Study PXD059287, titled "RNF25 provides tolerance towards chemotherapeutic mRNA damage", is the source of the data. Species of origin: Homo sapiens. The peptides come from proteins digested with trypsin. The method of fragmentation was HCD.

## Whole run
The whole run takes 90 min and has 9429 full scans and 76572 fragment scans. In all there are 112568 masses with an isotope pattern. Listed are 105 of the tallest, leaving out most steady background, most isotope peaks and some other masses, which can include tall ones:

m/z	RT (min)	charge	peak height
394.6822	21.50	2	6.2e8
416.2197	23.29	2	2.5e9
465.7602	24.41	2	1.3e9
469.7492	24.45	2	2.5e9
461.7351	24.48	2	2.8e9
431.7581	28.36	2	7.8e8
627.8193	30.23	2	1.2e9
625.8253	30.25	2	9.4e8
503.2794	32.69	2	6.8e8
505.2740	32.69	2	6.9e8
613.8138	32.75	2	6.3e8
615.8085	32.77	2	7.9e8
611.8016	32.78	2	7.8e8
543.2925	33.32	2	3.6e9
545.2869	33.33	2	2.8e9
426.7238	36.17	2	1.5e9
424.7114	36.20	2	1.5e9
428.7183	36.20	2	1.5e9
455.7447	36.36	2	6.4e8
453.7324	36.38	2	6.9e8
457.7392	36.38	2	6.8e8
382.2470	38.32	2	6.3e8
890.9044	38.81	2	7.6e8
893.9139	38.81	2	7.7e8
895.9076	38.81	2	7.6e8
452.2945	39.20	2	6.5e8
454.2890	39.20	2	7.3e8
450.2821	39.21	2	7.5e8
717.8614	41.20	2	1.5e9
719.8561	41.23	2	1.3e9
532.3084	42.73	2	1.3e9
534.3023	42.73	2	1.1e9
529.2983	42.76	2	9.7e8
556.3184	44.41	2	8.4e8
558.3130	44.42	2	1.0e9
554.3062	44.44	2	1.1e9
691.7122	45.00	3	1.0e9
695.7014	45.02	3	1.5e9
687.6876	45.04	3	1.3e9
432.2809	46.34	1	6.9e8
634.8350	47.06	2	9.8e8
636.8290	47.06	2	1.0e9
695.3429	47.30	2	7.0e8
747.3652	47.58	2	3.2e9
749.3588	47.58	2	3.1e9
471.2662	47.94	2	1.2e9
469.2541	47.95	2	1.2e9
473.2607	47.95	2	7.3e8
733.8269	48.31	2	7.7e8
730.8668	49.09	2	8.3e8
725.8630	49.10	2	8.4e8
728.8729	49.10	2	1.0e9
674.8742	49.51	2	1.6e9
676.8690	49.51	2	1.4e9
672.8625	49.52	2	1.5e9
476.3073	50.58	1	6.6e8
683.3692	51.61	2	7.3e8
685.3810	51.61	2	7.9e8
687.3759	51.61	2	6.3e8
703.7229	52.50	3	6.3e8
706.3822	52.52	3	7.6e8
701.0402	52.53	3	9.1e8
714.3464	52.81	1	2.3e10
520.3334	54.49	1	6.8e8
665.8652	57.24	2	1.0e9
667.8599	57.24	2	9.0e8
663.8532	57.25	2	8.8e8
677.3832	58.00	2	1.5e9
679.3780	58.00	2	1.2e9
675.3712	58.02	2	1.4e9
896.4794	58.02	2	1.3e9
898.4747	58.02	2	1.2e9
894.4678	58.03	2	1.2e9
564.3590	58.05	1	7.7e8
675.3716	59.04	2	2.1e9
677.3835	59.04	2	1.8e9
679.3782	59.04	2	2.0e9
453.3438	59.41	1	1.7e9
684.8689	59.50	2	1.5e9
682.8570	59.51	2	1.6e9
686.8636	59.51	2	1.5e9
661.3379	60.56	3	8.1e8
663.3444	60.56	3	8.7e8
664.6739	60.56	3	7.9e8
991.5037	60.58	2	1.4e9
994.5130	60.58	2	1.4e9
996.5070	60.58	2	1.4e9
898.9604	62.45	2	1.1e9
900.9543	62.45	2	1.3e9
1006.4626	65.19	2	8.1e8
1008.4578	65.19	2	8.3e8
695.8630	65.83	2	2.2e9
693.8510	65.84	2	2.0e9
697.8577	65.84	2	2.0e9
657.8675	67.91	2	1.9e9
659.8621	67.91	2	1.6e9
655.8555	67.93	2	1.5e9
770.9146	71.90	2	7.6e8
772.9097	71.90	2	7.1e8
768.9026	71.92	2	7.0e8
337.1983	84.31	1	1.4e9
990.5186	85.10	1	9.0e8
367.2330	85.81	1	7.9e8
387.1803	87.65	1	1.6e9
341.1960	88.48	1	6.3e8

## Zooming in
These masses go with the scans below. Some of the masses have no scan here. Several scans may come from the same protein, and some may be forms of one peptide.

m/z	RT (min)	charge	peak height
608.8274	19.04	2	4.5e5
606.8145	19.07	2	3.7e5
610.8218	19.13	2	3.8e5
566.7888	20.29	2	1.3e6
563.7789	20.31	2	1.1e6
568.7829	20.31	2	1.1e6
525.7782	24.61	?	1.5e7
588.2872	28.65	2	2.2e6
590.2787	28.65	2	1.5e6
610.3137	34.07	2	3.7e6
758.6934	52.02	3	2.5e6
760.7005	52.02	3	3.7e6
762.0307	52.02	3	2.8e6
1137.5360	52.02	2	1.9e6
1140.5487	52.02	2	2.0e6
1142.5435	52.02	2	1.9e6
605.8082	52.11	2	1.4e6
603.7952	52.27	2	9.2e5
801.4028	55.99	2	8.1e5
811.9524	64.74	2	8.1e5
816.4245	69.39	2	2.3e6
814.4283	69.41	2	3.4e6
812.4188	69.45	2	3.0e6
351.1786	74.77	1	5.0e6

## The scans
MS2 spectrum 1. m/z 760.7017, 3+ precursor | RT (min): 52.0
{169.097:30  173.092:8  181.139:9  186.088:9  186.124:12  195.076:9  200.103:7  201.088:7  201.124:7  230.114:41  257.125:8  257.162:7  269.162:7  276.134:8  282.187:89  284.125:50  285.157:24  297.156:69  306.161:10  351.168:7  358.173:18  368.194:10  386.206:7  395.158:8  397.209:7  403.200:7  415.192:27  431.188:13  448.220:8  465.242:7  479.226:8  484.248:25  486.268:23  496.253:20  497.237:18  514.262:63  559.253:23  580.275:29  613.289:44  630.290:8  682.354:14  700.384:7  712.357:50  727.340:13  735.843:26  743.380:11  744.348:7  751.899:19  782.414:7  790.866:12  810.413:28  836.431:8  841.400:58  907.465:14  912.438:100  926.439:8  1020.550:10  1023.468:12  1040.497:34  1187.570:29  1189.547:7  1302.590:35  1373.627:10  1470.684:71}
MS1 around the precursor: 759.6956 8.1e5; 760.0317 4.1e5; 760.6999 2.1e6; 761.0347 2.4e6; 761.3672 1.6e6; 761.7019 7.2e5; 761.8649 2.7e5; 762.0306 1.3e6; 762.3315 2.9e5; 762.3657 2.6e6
Call: TQQGVPAQPADFQAEVESDTR[Label:13C(6)]
ID confidence: 0.99
Other contenders: nothing close
From: Receptor-type tyrosine-protein phosphatase F (PTPRF, P10586)
Annotated peaks: internal PA at 169.10; internal AE-CO at 173.09; y1 at 181.14; internal QG at 186.09; internal AQ at 200.10; internal AE at 201.09; b2 at 230.11; internal QQ at 257.13; internal FQ at 276.13; y2 at 282.19; internal PAD at 284.13; internal QGV at 285.16; internal PAQ at 297.16; b3 at 358.17; internal AQPA at 368.19; b4 at 415.19; y4 at 484.25; a5 at 486.27; b5-H2O at 496.25; b5-NH3 at 497.24; b5 at 514.26; internal PADFQ at 559.25; internal PAQPAD at 580.28; y5 at 613.29; internal PADFQA at 630.29; b7 at 682.35; y6 at 712.36; y13 2+ at 735.84; a8 at 782.41; y14-H2O 2+ at 790.87; b8 at 810.41; y7 at 841.40; b9 at 907.47; y8 at 912.44; y9-NH3 at 1023.47; y9 at 1040.50; y10 at 1187.57; y11 at 1302.59; y12 at 1373.63; y13 at 1470.68

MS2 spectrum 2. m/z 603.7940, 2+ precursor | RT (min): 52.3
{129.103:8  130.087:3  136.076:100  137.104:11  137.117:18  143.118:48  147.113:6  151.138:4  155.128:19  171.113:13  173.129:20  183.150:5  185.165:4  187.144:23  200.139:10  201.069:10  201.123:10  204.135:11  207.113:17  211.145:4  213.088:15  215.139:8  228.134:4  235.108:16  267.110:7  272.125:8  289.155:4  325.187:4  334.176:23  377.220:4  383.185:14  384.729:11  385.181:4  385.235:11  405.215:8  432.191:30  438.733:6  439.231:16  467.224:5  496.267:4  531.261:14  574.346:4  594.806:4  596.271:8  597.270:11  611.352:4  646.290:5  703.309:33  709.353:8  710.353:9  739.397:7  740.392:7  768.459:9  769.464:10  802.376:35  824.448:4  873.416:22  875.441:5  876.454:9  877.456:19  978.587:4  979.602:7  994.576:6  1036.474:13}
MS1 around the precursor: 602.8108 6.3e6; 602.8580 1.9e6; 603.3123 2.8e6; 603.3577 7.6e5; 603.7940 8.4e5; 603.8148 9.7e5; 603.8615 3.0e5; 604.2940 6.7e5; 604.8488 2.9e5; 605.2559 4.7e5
Call: GIYAVGDVC[+125.0477]GK
ID confidence: 0.90
Other contenders: nothing close
From: Glutathione reductase, mitochondrial (GSR, P00390)
Annotated peaks: y1-H2O at 129.10; y1-NH3 at 130.09; imm. Y at 136.08; a2 at 143.12; y1 at 147.11; b2 at 171.11; y2 at 204.14; internal YA-CO at 207.11; internal AVG at 228.13; internal YA at 235.11; internal VGD at 272.13; b3 at 334.18; a4 at 377.22; b4 at 405.22; y3 at 432.19; y4 at 531.26; y5 at 646.29; y6 at 703.31; y7 at 802.38; y8 at 873.42; y9 at 1036.47

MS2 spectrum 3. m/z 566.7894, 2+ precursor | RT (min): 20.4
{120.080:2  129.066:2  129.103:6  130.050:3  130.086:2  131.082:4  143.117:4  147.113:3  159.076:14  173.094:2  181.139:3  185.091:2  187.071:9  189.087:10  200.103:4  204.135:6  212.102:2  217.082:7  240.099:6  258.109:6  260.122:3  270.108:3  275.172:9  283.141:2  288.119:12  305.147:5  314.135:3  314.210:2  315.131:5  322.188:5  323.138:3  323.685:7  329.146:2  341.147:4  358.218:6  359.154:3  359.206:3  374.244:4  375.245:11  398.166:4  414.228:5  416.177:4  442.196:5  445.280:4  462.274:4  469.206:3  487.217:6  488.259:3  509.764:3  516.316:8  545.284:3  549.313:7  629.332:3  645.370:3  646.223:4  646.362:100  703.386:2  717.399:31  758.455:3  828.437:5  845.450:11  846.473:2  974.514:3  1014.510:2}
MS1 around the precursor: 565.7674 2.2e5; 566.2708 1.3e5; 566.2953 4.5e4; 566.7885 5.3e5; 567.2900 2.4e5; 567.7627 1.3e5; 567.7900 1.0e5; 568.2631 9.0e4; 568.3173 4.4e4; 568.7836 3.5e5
Call: TGEQAPSSPPR[Label:13C(6)]
ID confidence: 0.99
Other contenders: nothing close
From: Receptor-type tyrosine-protein phosphatase F (PTPRF, P10586)
Annotated peaks: a2 at 131.08; b2 at 159.08; y1 at 181.14; internal PS at 185.09; internal GE at 187.07; internal QA at 200.10; internal EQ-H2O at 240.10; internal EQ at 258.11; a3 at 260.12; b3-H2O at 270.11; b3 at 288.12; internal GEQ at 315.13; y6 2+ at 323.69; internal EQA at 329.15; y3-NH3 at 358.22; y7 2+ at 359.21; y3 at 375.25; b4-H2O at 398.17; y8-H2O 2+ at 414.23; b4 at 416.18; y4 at 462.27; b5-H2O at 469.21; b5 at 487.22; y5 at 549.31; y6-NH3 at 629.33; y6 at 646.36; y7 at 717.40; y8-NH3 at 828.44; y8 at 845.45; y9 at 974.51; y10-NH3 at 1014.51

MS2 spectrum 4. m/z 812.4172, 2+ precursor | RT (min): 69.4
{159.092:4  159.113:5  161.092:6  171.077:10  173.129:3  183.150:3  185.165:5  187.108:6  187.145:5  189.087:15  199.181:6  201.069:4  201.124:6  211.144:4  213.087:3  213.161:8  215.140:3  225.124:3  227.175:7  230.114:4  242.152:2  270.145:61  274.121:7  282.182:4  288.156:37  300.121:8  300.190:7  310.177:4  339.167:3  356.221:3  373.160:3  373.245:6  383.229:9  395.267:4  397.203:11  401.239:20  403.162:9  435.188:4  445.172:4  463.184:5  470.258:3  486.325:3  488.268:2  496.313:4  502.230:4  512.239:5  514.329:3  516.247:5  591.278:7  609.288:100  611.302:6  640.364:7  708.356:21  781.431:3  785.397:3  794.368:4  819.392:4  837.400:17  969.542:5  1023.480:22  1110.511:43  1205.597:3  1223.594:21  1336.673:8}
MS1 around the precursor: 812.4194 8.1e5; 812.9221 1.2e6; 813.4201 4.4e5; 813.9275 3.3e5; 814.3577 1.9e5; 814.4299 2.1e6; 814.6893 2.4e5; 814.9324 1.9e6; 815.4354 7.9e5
Call: TSVLLSWEVPDSYK
ID confidence: 0.99
Other contenders: nothing close
From: Receptor-type tyrosine-protein phosphatase F (PTPRF, P10586)
Annotated peaks: imm. W at 159.09; internal SV-CO at 159.11; a2 at 161.09; b2-H2O at 171.08; internal LS-CO at 173.13; internal VL-CO at 185.17; internal SV at 187.11; b2 at 189.09; internal LL-CO at 199.18; internal LS at 201.12; internal PD at 213.09; internal VL at 213.16; internal LL at 227.18; b3-H2O at 270.15; internal SW at 274.12; internal SVL-H2O at 282.18; b3 at 288.16; internal PDS at 300.12; internal SVL at 300.19; y2 at 310.18; a4 at 373.25; b4-H2O at 383.23; b4 at 401.24; internal SWE at 403.16; internal PDSY at 463.18; b5-H2O at 496.31; internal SWEV at 502.23; y4 at 512.24; b5 at 514.33; internal LSWE at 516.25; y5-H2O at 591.28; y5 at 609.29; y6 at 708.36; y7-H2O at 819.39; y7 at 837.40; y8 at 1023.48; y9 at 1110.51; y10 at 1223.59; y11 at 1336.67

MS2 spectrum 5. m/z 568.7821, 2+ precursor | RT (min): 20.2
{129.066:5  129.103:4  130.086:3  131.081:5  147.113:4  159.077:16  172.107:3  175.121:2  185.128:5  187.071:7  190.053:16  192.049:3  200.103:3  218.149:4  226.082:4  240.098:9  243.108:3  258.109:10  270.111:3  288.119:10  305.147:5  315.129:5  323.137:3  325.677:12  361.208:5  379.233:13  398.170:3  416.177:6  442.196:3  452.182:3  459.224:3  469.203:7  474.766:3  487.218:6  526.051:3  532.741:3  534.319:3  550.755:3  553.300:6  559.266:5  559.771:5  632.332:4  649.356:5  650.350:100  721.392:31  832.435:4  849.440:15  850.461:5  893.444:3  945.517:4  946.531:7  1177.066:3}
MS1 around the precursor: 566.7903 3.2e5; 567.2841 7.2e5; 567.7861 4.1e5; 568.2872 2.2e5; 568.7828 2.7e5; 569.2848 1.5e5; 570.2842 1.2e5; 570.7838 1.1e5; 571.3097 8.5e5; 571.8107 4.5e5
Relative to scan 3, the neutral mass is about 3.99 Da heavier. Recurring here: that scan's b2, b3, b4 and b5. Shifted by that mass, divided by the ion's charge: that scan's y1 to 185.13, y3 to 379.23, y5 to 553.30, y6 to 650.35, y6 2+ to 325.68.
Call: TGEQAPSSPPR[Label:13C(6)15N(4)]
ID confidence: 0.99
Other contenders: nothing close
From: Receptor-type tyrosine-protein phosphatase F (PTPRF, P10586)
Annotated peaks: a2 at 131.08; b2 at 159.08; internal QA-CO at 172.11; y1 at 185.13; internal GE at 187.07; internal QA at 200.10; internal EQ-H2O at 240.10; internal EQ at 258.11; b3-H2O at 270.11; b3 at 288.12; internal GEQ at 315.13; y6 2+ at 325.68; y3 at 379.23; b4-H2O at 398.17; b4 at 416.18; b5-H2O at 469.20; b5 at 487.22; y5 at 553.30; p-H2O 2+ at 559.77; y6-H2O at 632.33; y6 at 650.35; y7 at 721.39; y8-NH3 at 832.44; y8 at 849.44

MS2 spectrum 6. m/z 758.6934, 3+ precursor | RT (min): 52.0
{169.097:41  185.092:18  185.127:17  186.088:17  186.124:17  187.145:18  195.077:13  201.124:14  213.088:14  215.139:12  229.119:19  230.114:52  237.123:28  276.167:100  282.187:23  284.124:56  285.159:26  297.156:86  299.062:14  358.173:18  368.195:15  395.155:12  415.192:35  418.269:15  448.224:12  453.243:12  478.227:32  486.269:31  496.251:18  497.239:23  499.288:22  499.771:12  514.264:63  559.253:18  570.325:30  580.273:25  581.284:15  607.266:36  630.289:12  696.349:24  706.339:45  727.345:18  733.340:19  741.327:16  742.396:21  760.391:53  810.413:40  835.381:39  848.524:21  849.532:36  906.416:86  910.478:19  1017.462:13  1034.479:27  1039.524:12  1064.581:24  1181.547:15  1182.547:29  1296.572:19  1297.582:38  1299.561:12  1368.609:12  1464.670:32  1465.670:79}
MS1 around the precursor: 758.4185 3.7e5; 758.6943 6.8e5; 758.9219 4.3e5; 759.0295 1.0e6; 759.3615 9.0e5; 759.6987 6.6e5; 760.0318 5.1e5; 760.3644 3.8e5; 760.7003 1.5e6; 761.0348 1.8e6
Relative to scan 1, the neutral mass is about 6.02 Da lighter. The peaks in common include scan 1's b2, b3, b4, b5 and b8. Moved by the same mass: scan 1's y2 to 276.17, y4 to 478.23, y5 to 607.27, y6 to 706.34, y7 to 835.38.
Call: TQQGVPAQPADFQAEVESDTR
ID confidence: 0.99
Other contenders: nothing close
From: Receptor-type tyrosine-protein phosphatase F (PTPRF, P10586)
Annotated peaks: b2-NH3 at 213.09; b2 at 230.11; y2 at 276.17; internal PAD at 284.12; internal QGV at 285.16; internal PAQ at 297.16; b3 at 358.17; internal AQPA at 368.20; b4 at 415.19; y4 at 478.23; a5 at 486.27; b5-H2O at 496.25; b5-NH3 at 497.24; b5 at 514.26; internal PADFQ at 559.25; internal PAQPAD at 580.27; y5 at 607.27; internal PADFQA at 630.29; y6 at 706.34; b8 at 810.41; y7 at 835.38; y8 at 906.42; y9 at 1034.48; y10 at 1181.55; y11 at 1296.57; y13 at 1464.67

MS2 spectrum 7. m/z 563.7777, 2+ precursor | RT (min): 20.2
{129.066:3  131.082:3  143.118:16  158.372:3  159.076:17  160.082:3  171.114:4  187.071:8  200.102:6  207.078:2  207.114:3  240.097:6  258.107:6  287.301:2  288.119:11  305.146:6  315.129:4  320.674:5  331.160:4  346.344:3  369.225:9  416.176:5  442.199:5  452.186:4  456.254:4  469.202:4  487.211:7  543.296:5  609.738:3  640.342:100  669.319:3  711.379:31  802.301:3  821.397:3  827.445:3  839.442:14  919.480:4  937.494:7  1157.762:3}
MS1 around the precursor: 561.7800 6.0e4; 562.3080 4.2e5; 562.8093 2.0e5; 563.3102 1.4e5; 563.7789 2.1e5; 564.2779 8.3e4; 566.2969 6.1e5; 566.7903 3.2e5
Relative to scan 3, this peptide measures about 6.02 Da lighter. Recurring here: that scan's b2, b3, b4 and b5. Shifted by that mass, divided by the ion's charge: scan 3's y3 to 369.23, y4 to 456.25, y5 to 543.30, y6 to 640.34, y6 2+ to 320.67.
Call: TGEQAPSSPPR
ID confidence: 0.99
Other contenders: nothing close
From: Receptor-type tyrosine-protein phosphatase F (PTPRF, P10586)
Annotated peaks: a2 at 131.08; b2 at 159.08; b2 iso1 at 160.08; internal GE at 187.07; internal QA at 200.10; internal EQ-H2O at 240.10; internal EQ at 258.11; b3 at 288.12; internal GEQ at 315.13; y6 2+ at 320.67; y3 at 369.23; b4 at 416.18; y4 at 456.25; b5-H2O at 469.20; b5 at 487.21; y5 at 543.30; y6 at 640.34; y7 at 711.38; y8 at 839.44

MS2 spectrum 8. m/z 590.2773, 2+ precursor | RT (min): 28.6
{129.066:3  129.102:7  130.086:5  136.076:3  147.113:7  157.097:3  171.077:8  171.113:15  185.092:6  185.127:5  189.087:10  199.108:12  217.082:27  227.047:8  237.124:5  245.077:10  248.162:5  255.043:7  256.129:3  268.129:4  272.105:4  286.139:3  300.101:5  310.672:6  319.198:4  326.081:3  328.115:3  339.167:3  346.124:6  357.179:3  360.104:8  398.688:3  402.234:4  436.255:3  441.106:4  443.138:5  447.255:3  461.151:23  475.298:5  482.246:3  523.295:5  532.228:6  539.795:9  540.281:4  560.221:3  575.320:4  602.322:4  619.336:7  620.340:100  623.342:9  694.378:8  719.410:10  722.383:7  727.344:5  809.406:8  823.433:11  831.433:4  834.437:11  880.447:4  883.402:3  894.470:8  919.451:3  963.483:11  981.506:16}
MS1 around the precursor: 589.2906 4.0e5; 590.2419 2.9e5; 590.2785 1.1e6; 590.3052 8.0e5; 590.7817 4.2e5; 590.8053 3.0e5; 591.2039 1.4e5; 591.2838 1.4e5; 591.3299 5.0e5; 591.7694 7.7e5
Call: TDEDVPSGPPR[Label:13C(6)15N(4)]
ID confidence: 0.99
Other contenders: nothing close
From: Receptor-type tyrosine-protein phosphatase F (PTPRF, P10586)
Annotated peaks: internal PS-CO at 157.10; internal PS at 185.09; y1 at 185.13; a2 at 189.09; b2 at 217.08; internal DE at 245.08; y6 2+ at 310.67; b3-H2O at 328.12; internal PSGP at 339.17; b3 at 346.12; internal DED at 360.10; y4 at 436.26; b4-H2O at 443.14; b4 at 461.15; y9 2+ at 482.25; y5 at 523.30; a5 at 532.23; b5 at 560.22; y6-H2O at 602.32; y6 at 620.34; y7 at 719.41; y8 at 834.44; y9 at 963.48

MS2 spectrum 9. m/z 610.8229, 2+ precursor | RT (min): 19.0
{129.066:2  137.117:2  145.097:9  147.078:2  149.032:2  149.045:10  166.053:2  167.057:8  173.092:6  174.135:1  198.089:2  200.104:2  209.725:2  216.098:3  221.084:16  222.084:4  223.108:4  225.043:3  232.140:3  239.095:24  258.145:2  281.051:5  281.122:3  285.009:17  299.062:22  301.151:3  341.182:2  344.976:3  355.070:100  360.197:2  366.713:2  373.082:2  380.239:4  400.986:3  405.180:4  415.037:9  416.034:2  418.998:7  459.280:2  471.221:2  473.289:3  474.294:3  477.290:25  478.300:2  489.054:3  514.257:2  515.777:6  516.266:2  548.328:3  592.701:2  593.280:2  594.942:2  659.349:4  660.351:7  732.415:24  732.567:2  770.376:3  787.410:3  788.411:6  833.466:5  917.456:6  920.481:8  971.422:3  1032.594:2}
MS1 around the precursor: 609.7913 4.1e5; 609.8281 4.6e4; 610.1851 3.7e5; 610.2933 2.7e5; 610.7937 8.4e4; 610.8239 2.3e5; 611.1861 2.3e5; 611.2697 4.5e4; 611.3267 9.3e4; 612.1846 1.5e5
Call: TAQSTPSAPPQK[Label:13C(6)15N(2)]
ID confidence: 0.99
Other contenders: nothing close
From: Receptor-type tyrosine-protein phosphatase F (PTPRF, P10586)
Annotated peaks: y1-H2O at 137.12; a2 at 145.10; b2 at 173.09; b3 at 301.15; y7 2+ at 366.71; y3 at 380.24; y4-H2O at 459.28; b5-H2O at 471.22; y4 at 477.29; y10-H2O 2+ at 515.78; y10-NH3 2+ at 516.27; y5 at 548.33; y7 at 732.42; y8 at 833.47

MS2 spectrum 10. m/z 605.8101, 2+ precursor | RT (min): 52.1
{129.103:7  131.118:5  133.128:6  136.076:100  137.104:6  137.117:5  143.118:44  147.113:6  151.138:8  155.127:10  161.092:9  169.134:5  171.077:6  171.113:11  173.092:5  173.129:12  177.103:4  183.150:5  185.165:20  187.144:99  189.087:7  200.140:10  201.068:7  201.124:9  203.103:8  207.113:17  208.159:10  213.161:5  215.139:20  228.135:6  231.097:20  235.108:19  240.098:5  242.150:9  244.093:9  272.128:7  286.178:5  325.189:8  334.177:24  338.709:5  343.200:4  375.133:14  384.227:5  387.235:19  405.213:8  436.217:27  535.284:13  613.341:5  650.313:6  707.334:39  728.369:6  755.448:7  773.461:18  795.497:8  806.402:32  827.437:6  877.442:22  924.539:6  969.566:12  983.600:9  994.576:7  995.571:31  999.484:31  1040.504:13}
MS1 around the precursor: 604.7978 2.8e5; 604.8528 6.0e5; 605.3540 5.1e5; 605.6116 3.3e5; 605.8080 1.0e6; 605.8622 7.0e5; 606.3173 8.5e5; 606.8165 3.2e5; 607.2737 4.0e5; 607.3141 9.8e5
Against scan 2, the neutral mass is about 4.03 Da heavier. The peaks in common include scan 2's b2, b3 and b4. Moved by the same mass: that scan's y3 to 436.22, y4 to 535.28, y5 to 650.31, y6 to 707.33, y7 to 806.40.
Call: GIYAVGDVC[+125.0477]GK[+4.0251]
ID confidence: 0.90
Other contenders: nothing close
From: Glutathione reductase, mitochondrial (GSR, P00390)
Annotated peaks: y1-H2O at 133.13; imm. Y at 136.08; a2 at 143.12; y1 at 151.14; b2 at 171.11; y2 at 208.16; internal AVG at 228.14; b3 at 334.18; b4 at 405.21; y3 at 436.22; y4 at 535.28; y5 at 650.31; y6 at 707.33; y7 at 806.40; y8 at 877.44; y9 at 1040.50

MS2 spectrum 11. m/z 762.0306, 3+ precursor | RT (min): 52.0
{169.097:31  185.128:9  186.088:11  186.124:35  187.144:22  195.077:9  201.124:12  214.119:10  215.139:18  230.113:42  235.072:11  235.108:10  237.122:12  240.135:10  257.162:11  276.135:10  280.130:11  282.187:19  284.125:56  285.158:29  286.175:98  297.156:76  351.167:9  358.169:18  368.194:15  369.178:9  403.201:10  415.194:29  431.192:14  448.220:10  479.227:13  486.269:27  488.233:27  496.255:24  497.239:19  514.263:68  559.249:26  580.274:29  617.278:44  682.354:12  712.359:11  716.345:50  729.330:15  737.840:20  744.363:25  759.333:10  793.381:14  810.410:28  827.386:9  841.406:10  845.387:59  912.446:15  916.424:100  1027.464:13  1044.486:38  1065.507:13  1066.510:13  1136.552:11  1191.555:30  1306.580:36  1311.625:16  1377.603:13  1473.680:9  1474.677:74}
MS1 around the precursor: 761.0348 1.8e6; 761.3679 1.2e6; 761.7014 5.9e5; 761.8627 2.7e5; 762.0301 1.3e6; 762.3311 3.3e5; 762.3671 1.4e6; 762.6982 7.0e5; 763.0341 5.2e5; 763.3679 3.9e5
Against scan 6, the neutral mass is about 10.01 Da heavier. Recurring here: scan 6's b2, b3, b4, b5 and b8. Moved by the same mass: that scan's y2 to 286.18, y4 to 488.23, y5 to 617.28, y6 to 716.35, y7 to 845.39.
Call: TQQGVPAQPADFQAEVESDTR[Label:13C(6)15N(4)]
ID confidence: 0.99
Other contenders: nothing close
From: Receptor-type tyrosine-protein phosphatase F (PTPRF, P10586)
Annotated peaks: internal PA at 169.10; y1 at 185.13; internal QG at 186.09; b2 at 230.11; internal FQ at 276.14; internal PAD at 284.13; internal QGV at 285.16; y2 at 286.18; internal PAQ at 297.16; b3 at 358.17; internal AQPA at 368.19; b4 at 415.19; internal PADF at 431.19; a5 at 486.27; y4 at 488.23; b5-H2O at 496.26; b5-NH3 at 497.24; b5 at 514.26; internal PADFQ at 559.25; internal PAQPAD at 580.27; y5 at 617.28; b7 at 682.35; y6 at 716.35; y13-NH3 2+ at 729.33; y13 2+ at 737.84; b8-NH3 at 793.38; b8 at 810.41; y7-H2O at 827.39; y7 at 845.39; y8 at 916.42; y9-NH3 at 1027.46; y9 at 1044.49; y10 at 1191.56; y11 at 1306.58; y12 at 1377.60; y13 at 1474.68

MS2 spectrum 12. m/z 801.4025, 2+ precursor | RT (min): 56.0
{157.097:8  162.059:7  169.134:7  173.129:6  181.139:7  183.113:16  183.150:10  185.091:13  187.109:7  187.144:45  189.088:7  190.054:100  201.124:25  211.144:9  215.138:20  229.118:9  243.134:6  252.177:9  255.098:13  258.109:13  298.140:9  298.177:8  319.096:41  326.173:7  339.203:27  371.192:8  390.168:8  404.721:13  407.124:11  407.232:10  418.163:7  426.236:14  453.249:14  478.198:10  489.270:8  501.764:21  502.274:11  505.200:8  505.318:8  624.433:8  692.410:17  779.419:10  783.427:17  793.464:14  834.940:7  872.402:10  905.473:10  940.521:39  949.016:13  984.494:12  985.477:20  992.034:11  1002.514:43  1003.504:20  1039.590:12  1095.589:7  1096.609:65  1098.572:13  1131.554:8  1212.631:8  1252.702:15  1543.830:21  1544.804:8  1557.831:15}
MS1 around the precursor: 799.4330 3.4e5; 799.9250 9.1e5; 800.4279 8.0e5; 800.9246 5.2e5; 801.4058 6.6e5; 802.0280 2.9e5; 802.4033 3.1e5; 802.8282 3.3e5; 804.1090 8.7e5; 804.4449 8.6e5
Call: SDM[Oxidation]GVGVFTPTIEAR[Label:13C(6)]
ID confidence: 0.99
Other contenders: nothing close
From: Receptor-type tyrosine-protein phosphatase F (PTPRF, P10586)
Annotated peaks: y1 at 181.14; y2 at 252.18; b4 at 407.12; y6 at 692.41; y7 at 793.46; y8 at 940.52; y9 at 1039.59; y10 at 1096.61; y12 at 1252.70

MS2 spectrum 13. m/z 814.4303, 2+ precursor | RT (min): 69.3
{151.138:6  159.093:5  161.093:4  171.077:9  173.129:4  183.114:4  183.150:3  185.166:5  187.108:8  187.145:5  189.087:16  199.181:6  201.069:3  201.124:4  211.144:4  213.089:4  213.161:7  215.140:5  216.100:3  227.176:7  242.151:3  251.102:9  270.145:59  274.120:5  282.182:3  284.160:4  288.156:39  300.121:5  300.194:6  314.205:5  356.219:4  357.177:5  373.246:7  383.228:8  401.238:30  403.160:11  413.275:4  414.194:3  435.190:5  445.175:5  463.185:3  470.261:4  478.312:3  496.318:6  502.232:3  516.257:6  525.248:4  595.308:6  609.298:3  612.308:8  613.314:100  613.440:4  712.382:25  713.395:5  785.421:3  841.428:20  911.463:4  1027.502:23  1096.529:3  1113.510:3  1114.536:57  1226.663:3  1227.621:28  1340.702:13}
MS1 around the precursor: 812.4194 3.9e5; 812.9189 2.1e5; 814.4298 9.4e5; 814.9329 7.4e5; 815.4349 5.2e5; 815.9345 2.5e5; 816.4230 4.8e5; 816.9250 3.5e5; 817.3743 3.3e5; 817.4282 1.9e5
Against scan 4, the neutral mass is about 4.03 Da heavier. Recurring here: that scan's b2, b3 and b4. Shifted by that mass: scan 4's y2 to 314.21, y4 to 516.26, y5 to 613.31, y6 to 712.38, y7 to 841.43.
Call: TSVLLSWEVPDSYK[Label:2H(4)]
ID confidence: 0.99
Other contenders: nothing close
From: Receptor-type tyrosine-protein phosphatase F (PTPRF, P10586)
Annotated peaks: y1 at 151.14; imm. W at 159.09; a2 at 161.09; b2-H2O at 171.08; internal LS-CO at 173.13; internal LS-H2O at 183.11; internal VL-CO at 185.17; internal SV at 187.11; b2 at 189.09; internal LL-CO at 199.18; internal LS at 201.12; internal PD at 213.09; internal VL at 213.16; internal LL at 227.18; internal SY at 251.10; b3-H2O at 270.15; internal SW at 274.12; internal SVL-H2O at 282.18; b3 at 288.16; internal PDS at 300.12; internal SVL at 300.19; y2 at 314.21; a4 at 373.25; b4-H2O at 383.23; b4 at 401.24; internal SWE at 403.16; internal SVLL at 413.28; internal PDSY at 463.19; b5-H2O at 496.32; internal SWEV at 502.23; y4 at 516.26; y5-H2O at 595.31; y5 at 613.31; y6 at 712.38; y7 at 841.43; y8 at 1027.50; y9-H2O at 1096.53; y9 at 1114.54; b11 at 1227.62; y11 at 1340.70

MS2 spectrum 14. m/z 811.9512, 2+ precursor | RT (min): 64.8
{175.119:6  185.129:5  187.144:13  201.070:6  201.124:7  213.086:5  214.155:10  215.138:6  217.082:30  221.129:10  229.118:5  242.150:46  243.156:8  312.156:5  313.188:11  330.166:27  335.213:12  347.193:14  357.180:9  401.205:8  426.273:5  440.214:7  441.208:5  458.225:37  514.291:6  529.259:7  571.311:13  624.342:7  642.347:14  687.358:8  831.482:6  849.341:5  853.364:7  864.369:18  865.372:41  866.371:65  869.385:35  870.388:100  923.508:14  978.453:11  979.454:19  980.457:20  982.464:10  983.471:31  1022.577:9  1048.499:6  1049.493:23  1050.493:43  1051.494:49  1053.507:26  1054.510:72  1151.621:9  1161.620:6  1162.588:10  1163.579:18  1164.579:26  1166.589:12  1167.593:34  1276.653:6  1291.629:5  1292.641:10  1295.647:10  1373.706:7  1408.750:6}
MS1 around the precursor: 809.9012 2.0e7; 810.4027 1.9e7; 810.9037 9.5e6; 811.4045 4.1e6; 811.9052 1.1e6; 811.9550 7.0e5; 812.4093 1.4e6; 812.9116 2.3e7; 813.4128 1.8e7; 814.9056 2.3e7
Call: TLSGLEVSMVTAVPGR[Label:13C(6)]
ID confidence: 0.40
Other contenders: something unlisted (confidence 0.60)
From: Glutathione reductase, mitochondrial (GSR, P00390), if the peptide is right
Annotated peaks: a2 at 187.14; b2 at 215.14; y3 at 335.21; y12-NH3 2+ at 624.34; y9 at 923.51; y10 at 1022.58; y11 at 1151.62; y14 at 1408.75

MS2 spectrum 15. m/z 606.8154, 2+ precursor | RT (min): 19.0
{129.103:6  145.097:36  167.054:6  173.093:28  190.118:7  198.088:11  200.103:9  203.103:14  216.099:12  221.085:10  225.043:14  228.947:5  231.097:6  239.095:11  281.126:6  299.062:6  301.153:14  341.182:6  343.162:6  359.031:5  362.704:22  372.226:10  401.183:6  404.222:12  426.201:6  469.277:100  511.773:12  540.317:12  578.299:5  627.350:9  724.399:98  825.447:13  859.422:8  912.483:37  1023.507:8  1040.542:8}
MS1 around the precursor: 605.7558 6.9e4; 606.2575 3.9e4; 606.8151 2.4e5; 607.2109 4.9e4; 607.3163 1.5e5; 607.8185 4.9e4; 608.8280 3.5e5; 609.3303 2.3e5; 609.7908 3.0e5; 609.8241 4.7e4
Relative to scan 9, the neutral mass is about 8.02 Da lighter. Recurring here: scan 9's b2 and b3. Shifted by that mass, divided by the ion's charge: scan 9's y3 to 372.23, y4 to 469.28, y5 to 540.32, y7 to 724.40, y7 2+ to 362.70.
Call: TAQSTPSAPPQK
ID confidence: 0.99
Other contenders: nothing close
From: Receptor-type tyrosine-protein phosphatase F (PTPRF, P10586)
Annotated peaks: y1-H2O at 129.10; a2 at 145.10; b2 at 173.09; internal QS-H2O at 198.09; internal AQ at 200.10; internal QS at 216.10; b3 at 301.15; y7 2+ at 362.70; y3 at 372.23; y8-H2O 2+ at 404.22; y4 at 469.28; y10-H2O 2+ at 511.77; y5 at 540.32; internal PSAPPQ at 578.30; y6 at 627.35; y7 at 724.40; y8 at 825.45; y9 at 912.48; y10-NH3 at 1023.51; y10 at 1040.54

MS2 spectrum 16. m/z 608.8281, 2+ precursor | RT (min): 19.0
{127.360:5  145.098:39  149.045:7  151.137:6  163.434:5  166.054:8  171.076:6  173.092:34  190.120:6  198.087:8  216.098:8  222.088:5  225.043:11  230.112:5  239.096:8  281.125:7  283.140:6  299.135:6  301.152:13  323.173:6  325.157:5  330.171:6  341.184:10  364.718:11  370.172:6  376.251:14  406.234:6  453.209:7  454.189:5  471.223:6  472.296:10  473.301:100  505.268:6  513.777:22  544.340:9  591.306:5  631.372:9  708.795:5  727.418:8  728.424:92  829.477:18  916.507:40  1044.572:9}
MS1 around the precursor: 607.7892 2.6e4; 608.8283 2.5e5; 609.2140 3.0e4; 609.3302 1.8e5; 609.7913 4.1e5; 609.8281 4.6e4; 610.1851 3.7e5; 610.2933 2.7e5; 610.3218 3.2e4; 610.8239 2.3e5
Relative to scan 15, this peptide measures about 4.03 Da heavier. Recurring here: scan 15's b2 and b3. Moved by the same mass: that scan's y3 to 376.25, y4 to 473.30, y5 to 544.34, y6 to 631.37, y7 to 728.42.
Call: TAQSTPSAPPQK[Label:2H(4)]
ID confidence: 0.99
Other contenders: nothing close
From: Receptor-type tyrosine-protein phosphatase F (PTPRF, P10586)
Annotated peaks: a2 at 145.10; y1 at 151.14; b2 at 173.09; internal QS-H2O at 198.09; internal QS at 216.10; b3-H2O at 283.14; b3 at 301.15; internal PPQ at 323.17; y7 2+ at 364.72; b4-H2O at 370.17; y3 at 376.25; y8-H2O 2+ at 406.23; b5-H2O at 471.22; y4 at 473.30; y10-H2O 2+ at 513.78; y5 at 544.34; y6 at 631.37; y7 at 728.42; y8 at 829.48; y9 at 916.51; y10 at 1044.57

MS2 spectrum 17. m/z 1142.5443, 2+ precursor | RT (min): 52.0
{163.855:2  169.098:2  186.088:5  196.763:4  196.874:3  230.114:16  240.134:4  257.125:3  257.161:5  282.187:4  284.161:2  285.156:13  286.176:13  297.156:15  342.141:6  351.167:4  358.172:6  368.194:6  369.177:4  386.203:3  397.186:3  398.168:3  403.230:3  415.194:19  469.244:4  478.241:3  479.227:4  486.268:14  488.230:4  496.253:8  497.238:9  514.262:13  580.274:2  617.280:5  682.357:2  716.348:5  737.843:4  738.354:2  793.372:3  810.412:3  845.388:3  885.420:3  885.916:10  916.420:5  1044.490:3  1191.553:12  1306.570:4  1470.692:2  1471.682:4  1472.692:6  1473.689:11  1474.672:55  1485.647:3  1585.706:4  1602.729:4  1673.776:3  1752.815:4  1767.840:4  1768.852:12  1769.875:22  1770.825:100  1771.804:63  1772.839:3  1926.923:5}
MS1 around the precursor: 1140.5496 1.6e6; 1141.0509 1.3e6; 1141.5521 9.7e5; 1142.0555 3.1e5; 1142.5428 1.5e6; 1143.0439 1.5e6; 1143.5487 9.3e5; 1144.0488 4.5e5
Same neutral mass as scan 11, at another charge and at about the same time. Shared peaks include that scan's y6, y7, y8, y9, y10, y11, y13 and y13 2+.
Call: TQQGVPAQPADFQAEVESDTR[Label:13C(6)15N(4)]
ID confidence: 0.99
Other contenders: nothing close
From: Receptor-type tyrosine-protein phosphatase F (PTPRF, P10586)
Annotated peaks: internal PA at 169.10; internal QG at 186.09; b2 at 230.11; internal QQ at 257.13; internal QGV at 285.16; y2 at 286.18; internal PAQ at 297.16; b3 at 358.17; internal AQPA at 368.19; b4-H2O at 397.19; b4-NH3 at 398.17; b4 at 415.19; a5 at 486.27; y4 at 488.23; b5-H2O at 496.25; b5-NH3 at 497.24; b5 at 514.26; internal PAQPAD at 580.27; y5 at 617.28; b7 at 682.36; y6 at 716.35; y13 2+ at 737.84; b8-NH3 at 793.37; b8 at 810.41; y7 at 845.39; y16 2+ at 885.92; y8 at 916.42; y9 at 1044.49; y10 at 1191.55; y11 at 1306.57; y13 at 1474.67; y14-NH3 at 1585.71; y14 at 1602.73; y15 at 1673.78; y16-H2O at 1752.82; y16 at 1770.83; y18 at 1926.92

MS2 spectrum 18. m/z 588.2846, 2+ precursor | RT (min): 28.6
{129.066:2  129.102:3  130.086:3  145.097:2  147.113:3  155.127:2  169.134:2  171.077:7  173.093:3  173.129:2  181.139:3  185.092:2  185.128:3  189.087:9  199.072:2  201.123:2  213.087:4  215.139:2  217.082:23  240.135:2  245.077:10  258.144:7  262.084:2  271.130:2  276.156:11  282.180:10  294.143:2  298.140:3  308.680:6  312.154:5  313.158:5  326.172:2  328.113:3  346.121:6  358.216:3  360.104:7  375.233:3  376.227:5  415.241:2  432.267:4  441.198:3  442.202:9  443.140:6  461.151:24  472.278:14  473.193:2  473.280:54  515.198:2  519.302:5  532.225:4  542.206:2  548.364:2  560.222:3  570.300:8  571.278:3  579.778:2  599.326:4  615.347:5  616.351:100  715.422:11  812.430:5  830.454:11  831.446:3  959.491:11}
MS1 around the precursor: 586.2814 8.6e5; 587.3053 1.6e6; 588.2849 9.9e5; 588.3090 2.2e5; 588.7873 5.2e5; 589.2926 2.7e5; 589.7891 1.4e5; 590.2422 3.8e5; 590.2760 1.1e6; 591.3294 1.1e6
Relative to scan 8, this peptide measures about 3.99 Da lighter. Shared peaks include that scan's b2, b3, b4 and b5. Moved by the same mass, divided by the ion's charge: that scan's y1 to 181.14, y4 to 432.27, y5 to 519.30, y6 to 616.35, y6 2+ to 308.68.
Call: TDEDVPSGPPR[Label:13C(6)]
ID confidence: 0.99
Other contenders: nothing close
From: Receptor-type tyrosine-protein phosphatase F (PTPRF, P10586)
Annotated peaks: y1 at 181.14; internal PS at 185.09; a2 at 189.09; b2-H2O at 199.07; b2 at 217.08; internal DE at 245.08; y6 2+ at 308.68; internal DVP at 312.15; b3-H2O at 328.11; b3 at 346.12; y7 2+ at 358.22; internal DED at 360.10; y4-NH3 at 415.24; y4 at 432.27; internal EDVP at 441.20; b4-H2O at 443.14; b4 at 461.15; y5 at 519.30; a5 at 532.23; b5-H2O at 542.21; b5 at 560.22; p-NH3 2+ at 579.78; y6-NH3 at 599.33; y6 at 616.35; y7 at 715.42; y8-H2O at 812.43; y8 at 830.45; y9 at 959.49

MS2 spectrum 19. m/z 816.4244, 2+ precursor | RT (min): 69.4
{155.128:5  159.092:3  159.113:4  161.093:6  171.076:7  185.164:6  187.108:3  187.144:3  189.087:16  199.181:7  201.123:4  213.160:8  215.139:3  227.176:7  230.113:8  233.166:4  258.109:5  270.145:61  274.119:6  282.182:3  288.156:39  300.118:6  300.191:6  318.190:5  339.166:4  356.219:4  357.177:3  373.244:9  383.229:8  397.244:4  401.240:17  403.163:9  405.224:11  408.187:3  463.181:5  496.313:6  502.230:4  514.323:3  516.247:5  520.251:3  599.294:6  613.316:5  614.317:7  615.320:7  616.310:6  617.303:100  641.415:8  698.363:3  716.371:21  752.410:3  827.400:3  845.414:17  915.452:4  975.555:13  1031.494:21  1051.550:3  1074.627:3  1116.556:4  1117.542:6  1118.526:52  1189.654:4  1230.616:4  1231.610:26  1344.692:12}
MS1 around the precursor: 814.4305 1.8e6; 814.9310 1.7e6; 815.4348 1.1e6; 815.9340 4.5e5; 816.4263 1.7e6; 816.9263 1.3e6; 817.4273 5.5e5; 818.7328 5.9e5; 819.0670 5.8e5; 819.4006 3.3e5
Against scan 4, the neutral mass is about 8.01 Da heavier. Shared peaks include scan 4's b2, b3, b4 and b5. Moved by the same mass: that scan's y2 to 318.19, y4 to 520.25, y5 to 617.30, y6 to 716.37, y7 to 845.41.
Call: TSVLLSWEVPDSYK[Label:13C(6)15N(2)]
ID confidence: 0.99
Other contenders: nothing close
From: Receptor-type tyrosine-protein phosphatase F (PTPRF, P10586)
Annotated peaks: y1 at 155.13; imm. W at 159.09; internal SV-CO at 159.11; a2 at 161.09; b2-H2O at 171.08; internal VL-CO at 185.16; internal SV at 187.11; b2 at 189.09; internal LL-CO at 199.18; internal LS at 201.12; internal VL at 213.16; internal LL at 227.18; b3-H2O at 270.15; internal SW at 274.12; internal SVL-H2O at 282.18; b3 at 288.16; internal PDS at 300.12; internal SVL at 300.19; y2 at 318.19; a4 at 373.24; b4-H2O at 383.23; b4 at 401.24; internal SWE at 403.16; y3 at 405.22; internal PDSY at 463.18; b5-H2O at 496.31; internal SWEV at 502.23; b5 at 514.32; y8 2+ at 516.25; y4 at 520.25; y5-H2O at 599.29; y10 2+ at 616.31; y5 at 617.30; y6-H2O at 698.36; y6 at 716.37; y7-H2O at 827.40; y7 at 845.41; y8 at 1031.49; y9 at 1118.53; y10 at 1231.61; y11 at 1344.69

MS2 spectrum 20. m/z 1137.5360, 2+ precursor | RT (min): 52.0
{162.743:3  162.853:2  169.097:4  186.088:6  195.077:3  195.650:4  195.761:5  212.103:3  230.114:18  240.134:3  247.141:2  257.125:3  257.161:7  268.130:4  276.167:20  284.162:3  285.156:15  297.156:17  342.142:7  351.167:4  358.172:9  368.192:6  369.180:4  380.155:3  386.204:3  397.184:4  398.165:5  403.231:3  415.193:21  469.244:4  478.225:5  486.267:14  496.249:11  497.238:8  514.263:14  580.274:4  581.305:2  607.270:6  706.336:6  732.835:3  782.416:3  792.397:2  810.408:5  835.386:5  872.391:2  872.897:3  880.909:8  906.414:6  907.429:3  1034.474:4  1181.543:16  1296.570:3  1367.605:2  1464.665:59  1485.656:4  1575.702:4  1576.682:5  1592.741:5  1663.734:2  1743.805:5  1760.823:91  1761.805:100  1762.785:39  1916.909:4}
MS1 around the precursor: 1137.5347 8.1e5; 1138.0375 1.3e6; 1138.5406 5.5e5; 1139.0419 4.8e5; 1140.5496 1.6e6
The same neutral mass as scan 6, in a different charge state and at about the same time. Shared peaks include scan 6's y5, y6, y7, y8, y9, y10, y11 and y13.
Call: TQQGVPAQPADFQAEVESDTR
ID confidence: 0.99
Other contenders: nothing close
From: Receptor-type tyrosine-protein phosphatase F (PTPRF, P10586)
Annotated peaks: internal PA at 169.10; internal QG at 186.09; b2-H2O at 212.10; b2 at 230.11; internal QQ at 257.13; y2 at 276.17; internal QGV at 285.16; internal PAQ at 297.16; b3 at 358.17; internal AQPA at 368.19; b4-H2O at 397.18; b4-NH3 at 398.17; b4 at 415.19; y4 at 478.23; a5 at 486.27; b5-H2O at 496.25; b5-NH3 at 497.24; b5 at 514.26; internal PAQPAD at 580.27; y5 at 607.27; y6 at 706.34; y13 2+ at 732.84; a8 at 782.42; b8-H2O at 792.40; b8 at 810.41; y7 at 835.39; y16-NH3 2+ at 872.39; y16-NH3 2+ iso1 at 872.90; y16 2+ at 880.91; y8 at 906.41; y9 at 1034.47; y10 at 1181.54; y11 at 1296.57; y12 at 1367.61; y13 at 1464.67; y14-NH3 at 1575.70; y16 at 1760.82; y18 at 1916.91

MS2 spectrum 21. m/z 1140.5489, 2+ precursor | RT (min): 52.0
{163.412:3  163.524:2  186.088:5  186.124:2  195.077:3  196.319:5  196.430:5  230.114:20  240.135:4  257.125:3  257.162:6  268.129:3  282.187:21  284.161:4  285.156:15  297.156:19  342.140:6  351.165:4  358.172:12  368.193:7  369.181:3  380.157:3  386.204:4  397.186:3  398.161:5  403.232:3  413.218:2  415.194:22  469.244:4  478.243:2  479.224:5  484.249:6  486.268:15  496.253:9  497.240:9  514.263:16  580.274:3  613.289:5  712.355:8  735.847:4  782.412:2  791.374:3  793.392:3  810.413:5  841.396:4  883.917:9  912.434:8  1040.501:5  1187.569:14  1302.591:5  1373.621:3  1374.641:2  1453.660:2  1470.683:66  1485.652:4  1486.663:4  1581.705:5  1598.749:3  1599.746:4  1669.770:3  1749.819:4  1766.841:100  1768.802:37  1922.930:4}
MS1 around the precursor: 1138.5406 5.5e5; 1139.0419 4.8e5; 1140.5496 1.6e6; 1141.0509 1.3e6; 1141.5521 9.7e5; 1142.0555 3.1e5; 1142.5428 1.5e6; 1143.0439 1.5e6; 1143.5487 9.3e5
The same neutral mass as scan 1, in a different charge state and at about the same time. Recurring here: that scan's y7, y8, y9, y10, y11, y12, y13 and y13 2+.
Call: TQQGVPAQPADFQAEVESDTR[Label:13C(6)]
ID confidence: 0.99
Other contenders: nothing close
From: Receptor-type tyrosine-protein phosphatase F (PTPRF, P10586)
Annotated peaks: internal QG at 186.09; b2 at 230.11; internal QQ at 257.13; y2 at 282.19; internal QGV at 285.16; internal PAQ at 297.16; b3 at 358.17; internal AQPA at 368.19; b4-H2O at 397.19; b4-NH3 at 398.16; internal QQGV at 413.22; b4 at 415.19; y4 at 484.25; a5 at 486.27; b5-H2O at 496.25; b5-NH3 at 497.24; b5 at 514.26; internal PAQPAD at 580.27; y5 at 613.29; y6 at 712.36; y13 2+ at 735.85; a8 at 782.41; y14-NH3 2+ at 791.37; b8-NH3 at 793.39; b8 at 810.41; y7 at 841.40; y16 2+ at 883.92; y8 at 912.43; y9 at 1040.50; y10 at 1187.57; y11 at 1302.59; y12 at 1373.62; y13-NH3 at 1453.66; y13 at 1470.68; y14-NH3 at 1581.71; y14 at 1598.75; y14 iso1 at 1599.75; y15 at 1669.77; y16-NH3 at 1749.82; y16 at 1766.84; y18 at 1922.93

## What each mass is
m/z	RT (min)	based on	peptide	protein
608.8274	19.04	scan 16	TAQSTPSAPPQK[Label:2H(4)]	PTPRF
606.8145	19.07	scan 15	TAQSTPSAPPQK	PTPRF
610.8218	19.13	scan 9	TAQSTPSAPPQK[Label:13C(6)15N(2)]	PTPRF
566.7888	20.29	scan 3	TGEQAPSSPPR[Label:13C(6)]	PTPRF
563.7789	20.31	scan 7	TGEQAPSSPPR	PTPRF
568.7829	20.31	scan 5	TGEQAPSSPPR[Label:13C(6)15N(4)]	PTPRF
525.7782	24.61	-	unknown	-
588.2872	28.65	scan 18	TDEDVPSGPPR[Label:13C(6)]	PTPRF
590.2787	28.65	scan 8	TDEDVPSGPPR[Label:13C(6)15N(4)]	PTPRF
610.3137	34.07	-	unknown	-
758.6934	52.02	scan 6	TQQGVPAQPADFQAEVESDTR	PTPRF
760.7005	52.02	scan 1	TQQGVPAQPADFQAEVESDTR[Label:13C(6)]	PTPRF
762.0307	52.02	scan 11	TQQGVPAQPADFQAEVESDTR[Label:13C(6)15N(4)]	PTPRF
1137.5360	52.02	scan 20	TQQGVPAQPADFQAEVESDTR	PTPRF
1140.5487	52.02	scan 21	TQQGVPAQPADFQAEVESDTR[Label:13C(6)]	PTPRF
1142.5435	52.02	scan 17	TQQGVPAQPADFQAEVESDTR[Label:13C(6)15N(4)]	PTPRF
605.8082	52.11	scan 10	GIYAVGDVC[+125.0477]GK[+4.0251]	GSR
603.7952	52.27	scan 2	GIYAVGDVC[+125.0477]GK	GSR
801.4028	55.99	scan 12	SDM[Oxidation]GVGVFTPTIEAR[Label:13C(6)]	PTPRF
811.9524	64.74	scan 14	TLSGLEVSMVTAVPGR[Label:13C(6)] (only a guess)	GSR, if the peptide is right
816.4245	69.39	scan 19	TSVLLSWEVPDSYK[Label:13C(6)15N(2)]	PTPRF
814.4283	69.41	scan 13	TSVLLSWEVPDSYK[Label:2H(4)]	PTPRF
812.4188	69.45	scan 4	TSVLLSWEVPDSYK	PTPRF
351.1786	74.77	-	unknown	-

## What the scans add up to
- Scans 1, 3, 4, 5, 6, 7, 8, 9, 11, 12, 13, 15, 16, 17, 18, 19, 20 and 21: 6 peptides of Receptor-type tyrosine-protein phosphatase F (PTPRF, P10586). These scans cover residues 408-418, 507-527, 586-612, 703-713 and 1026-1039 of its 1907 residues.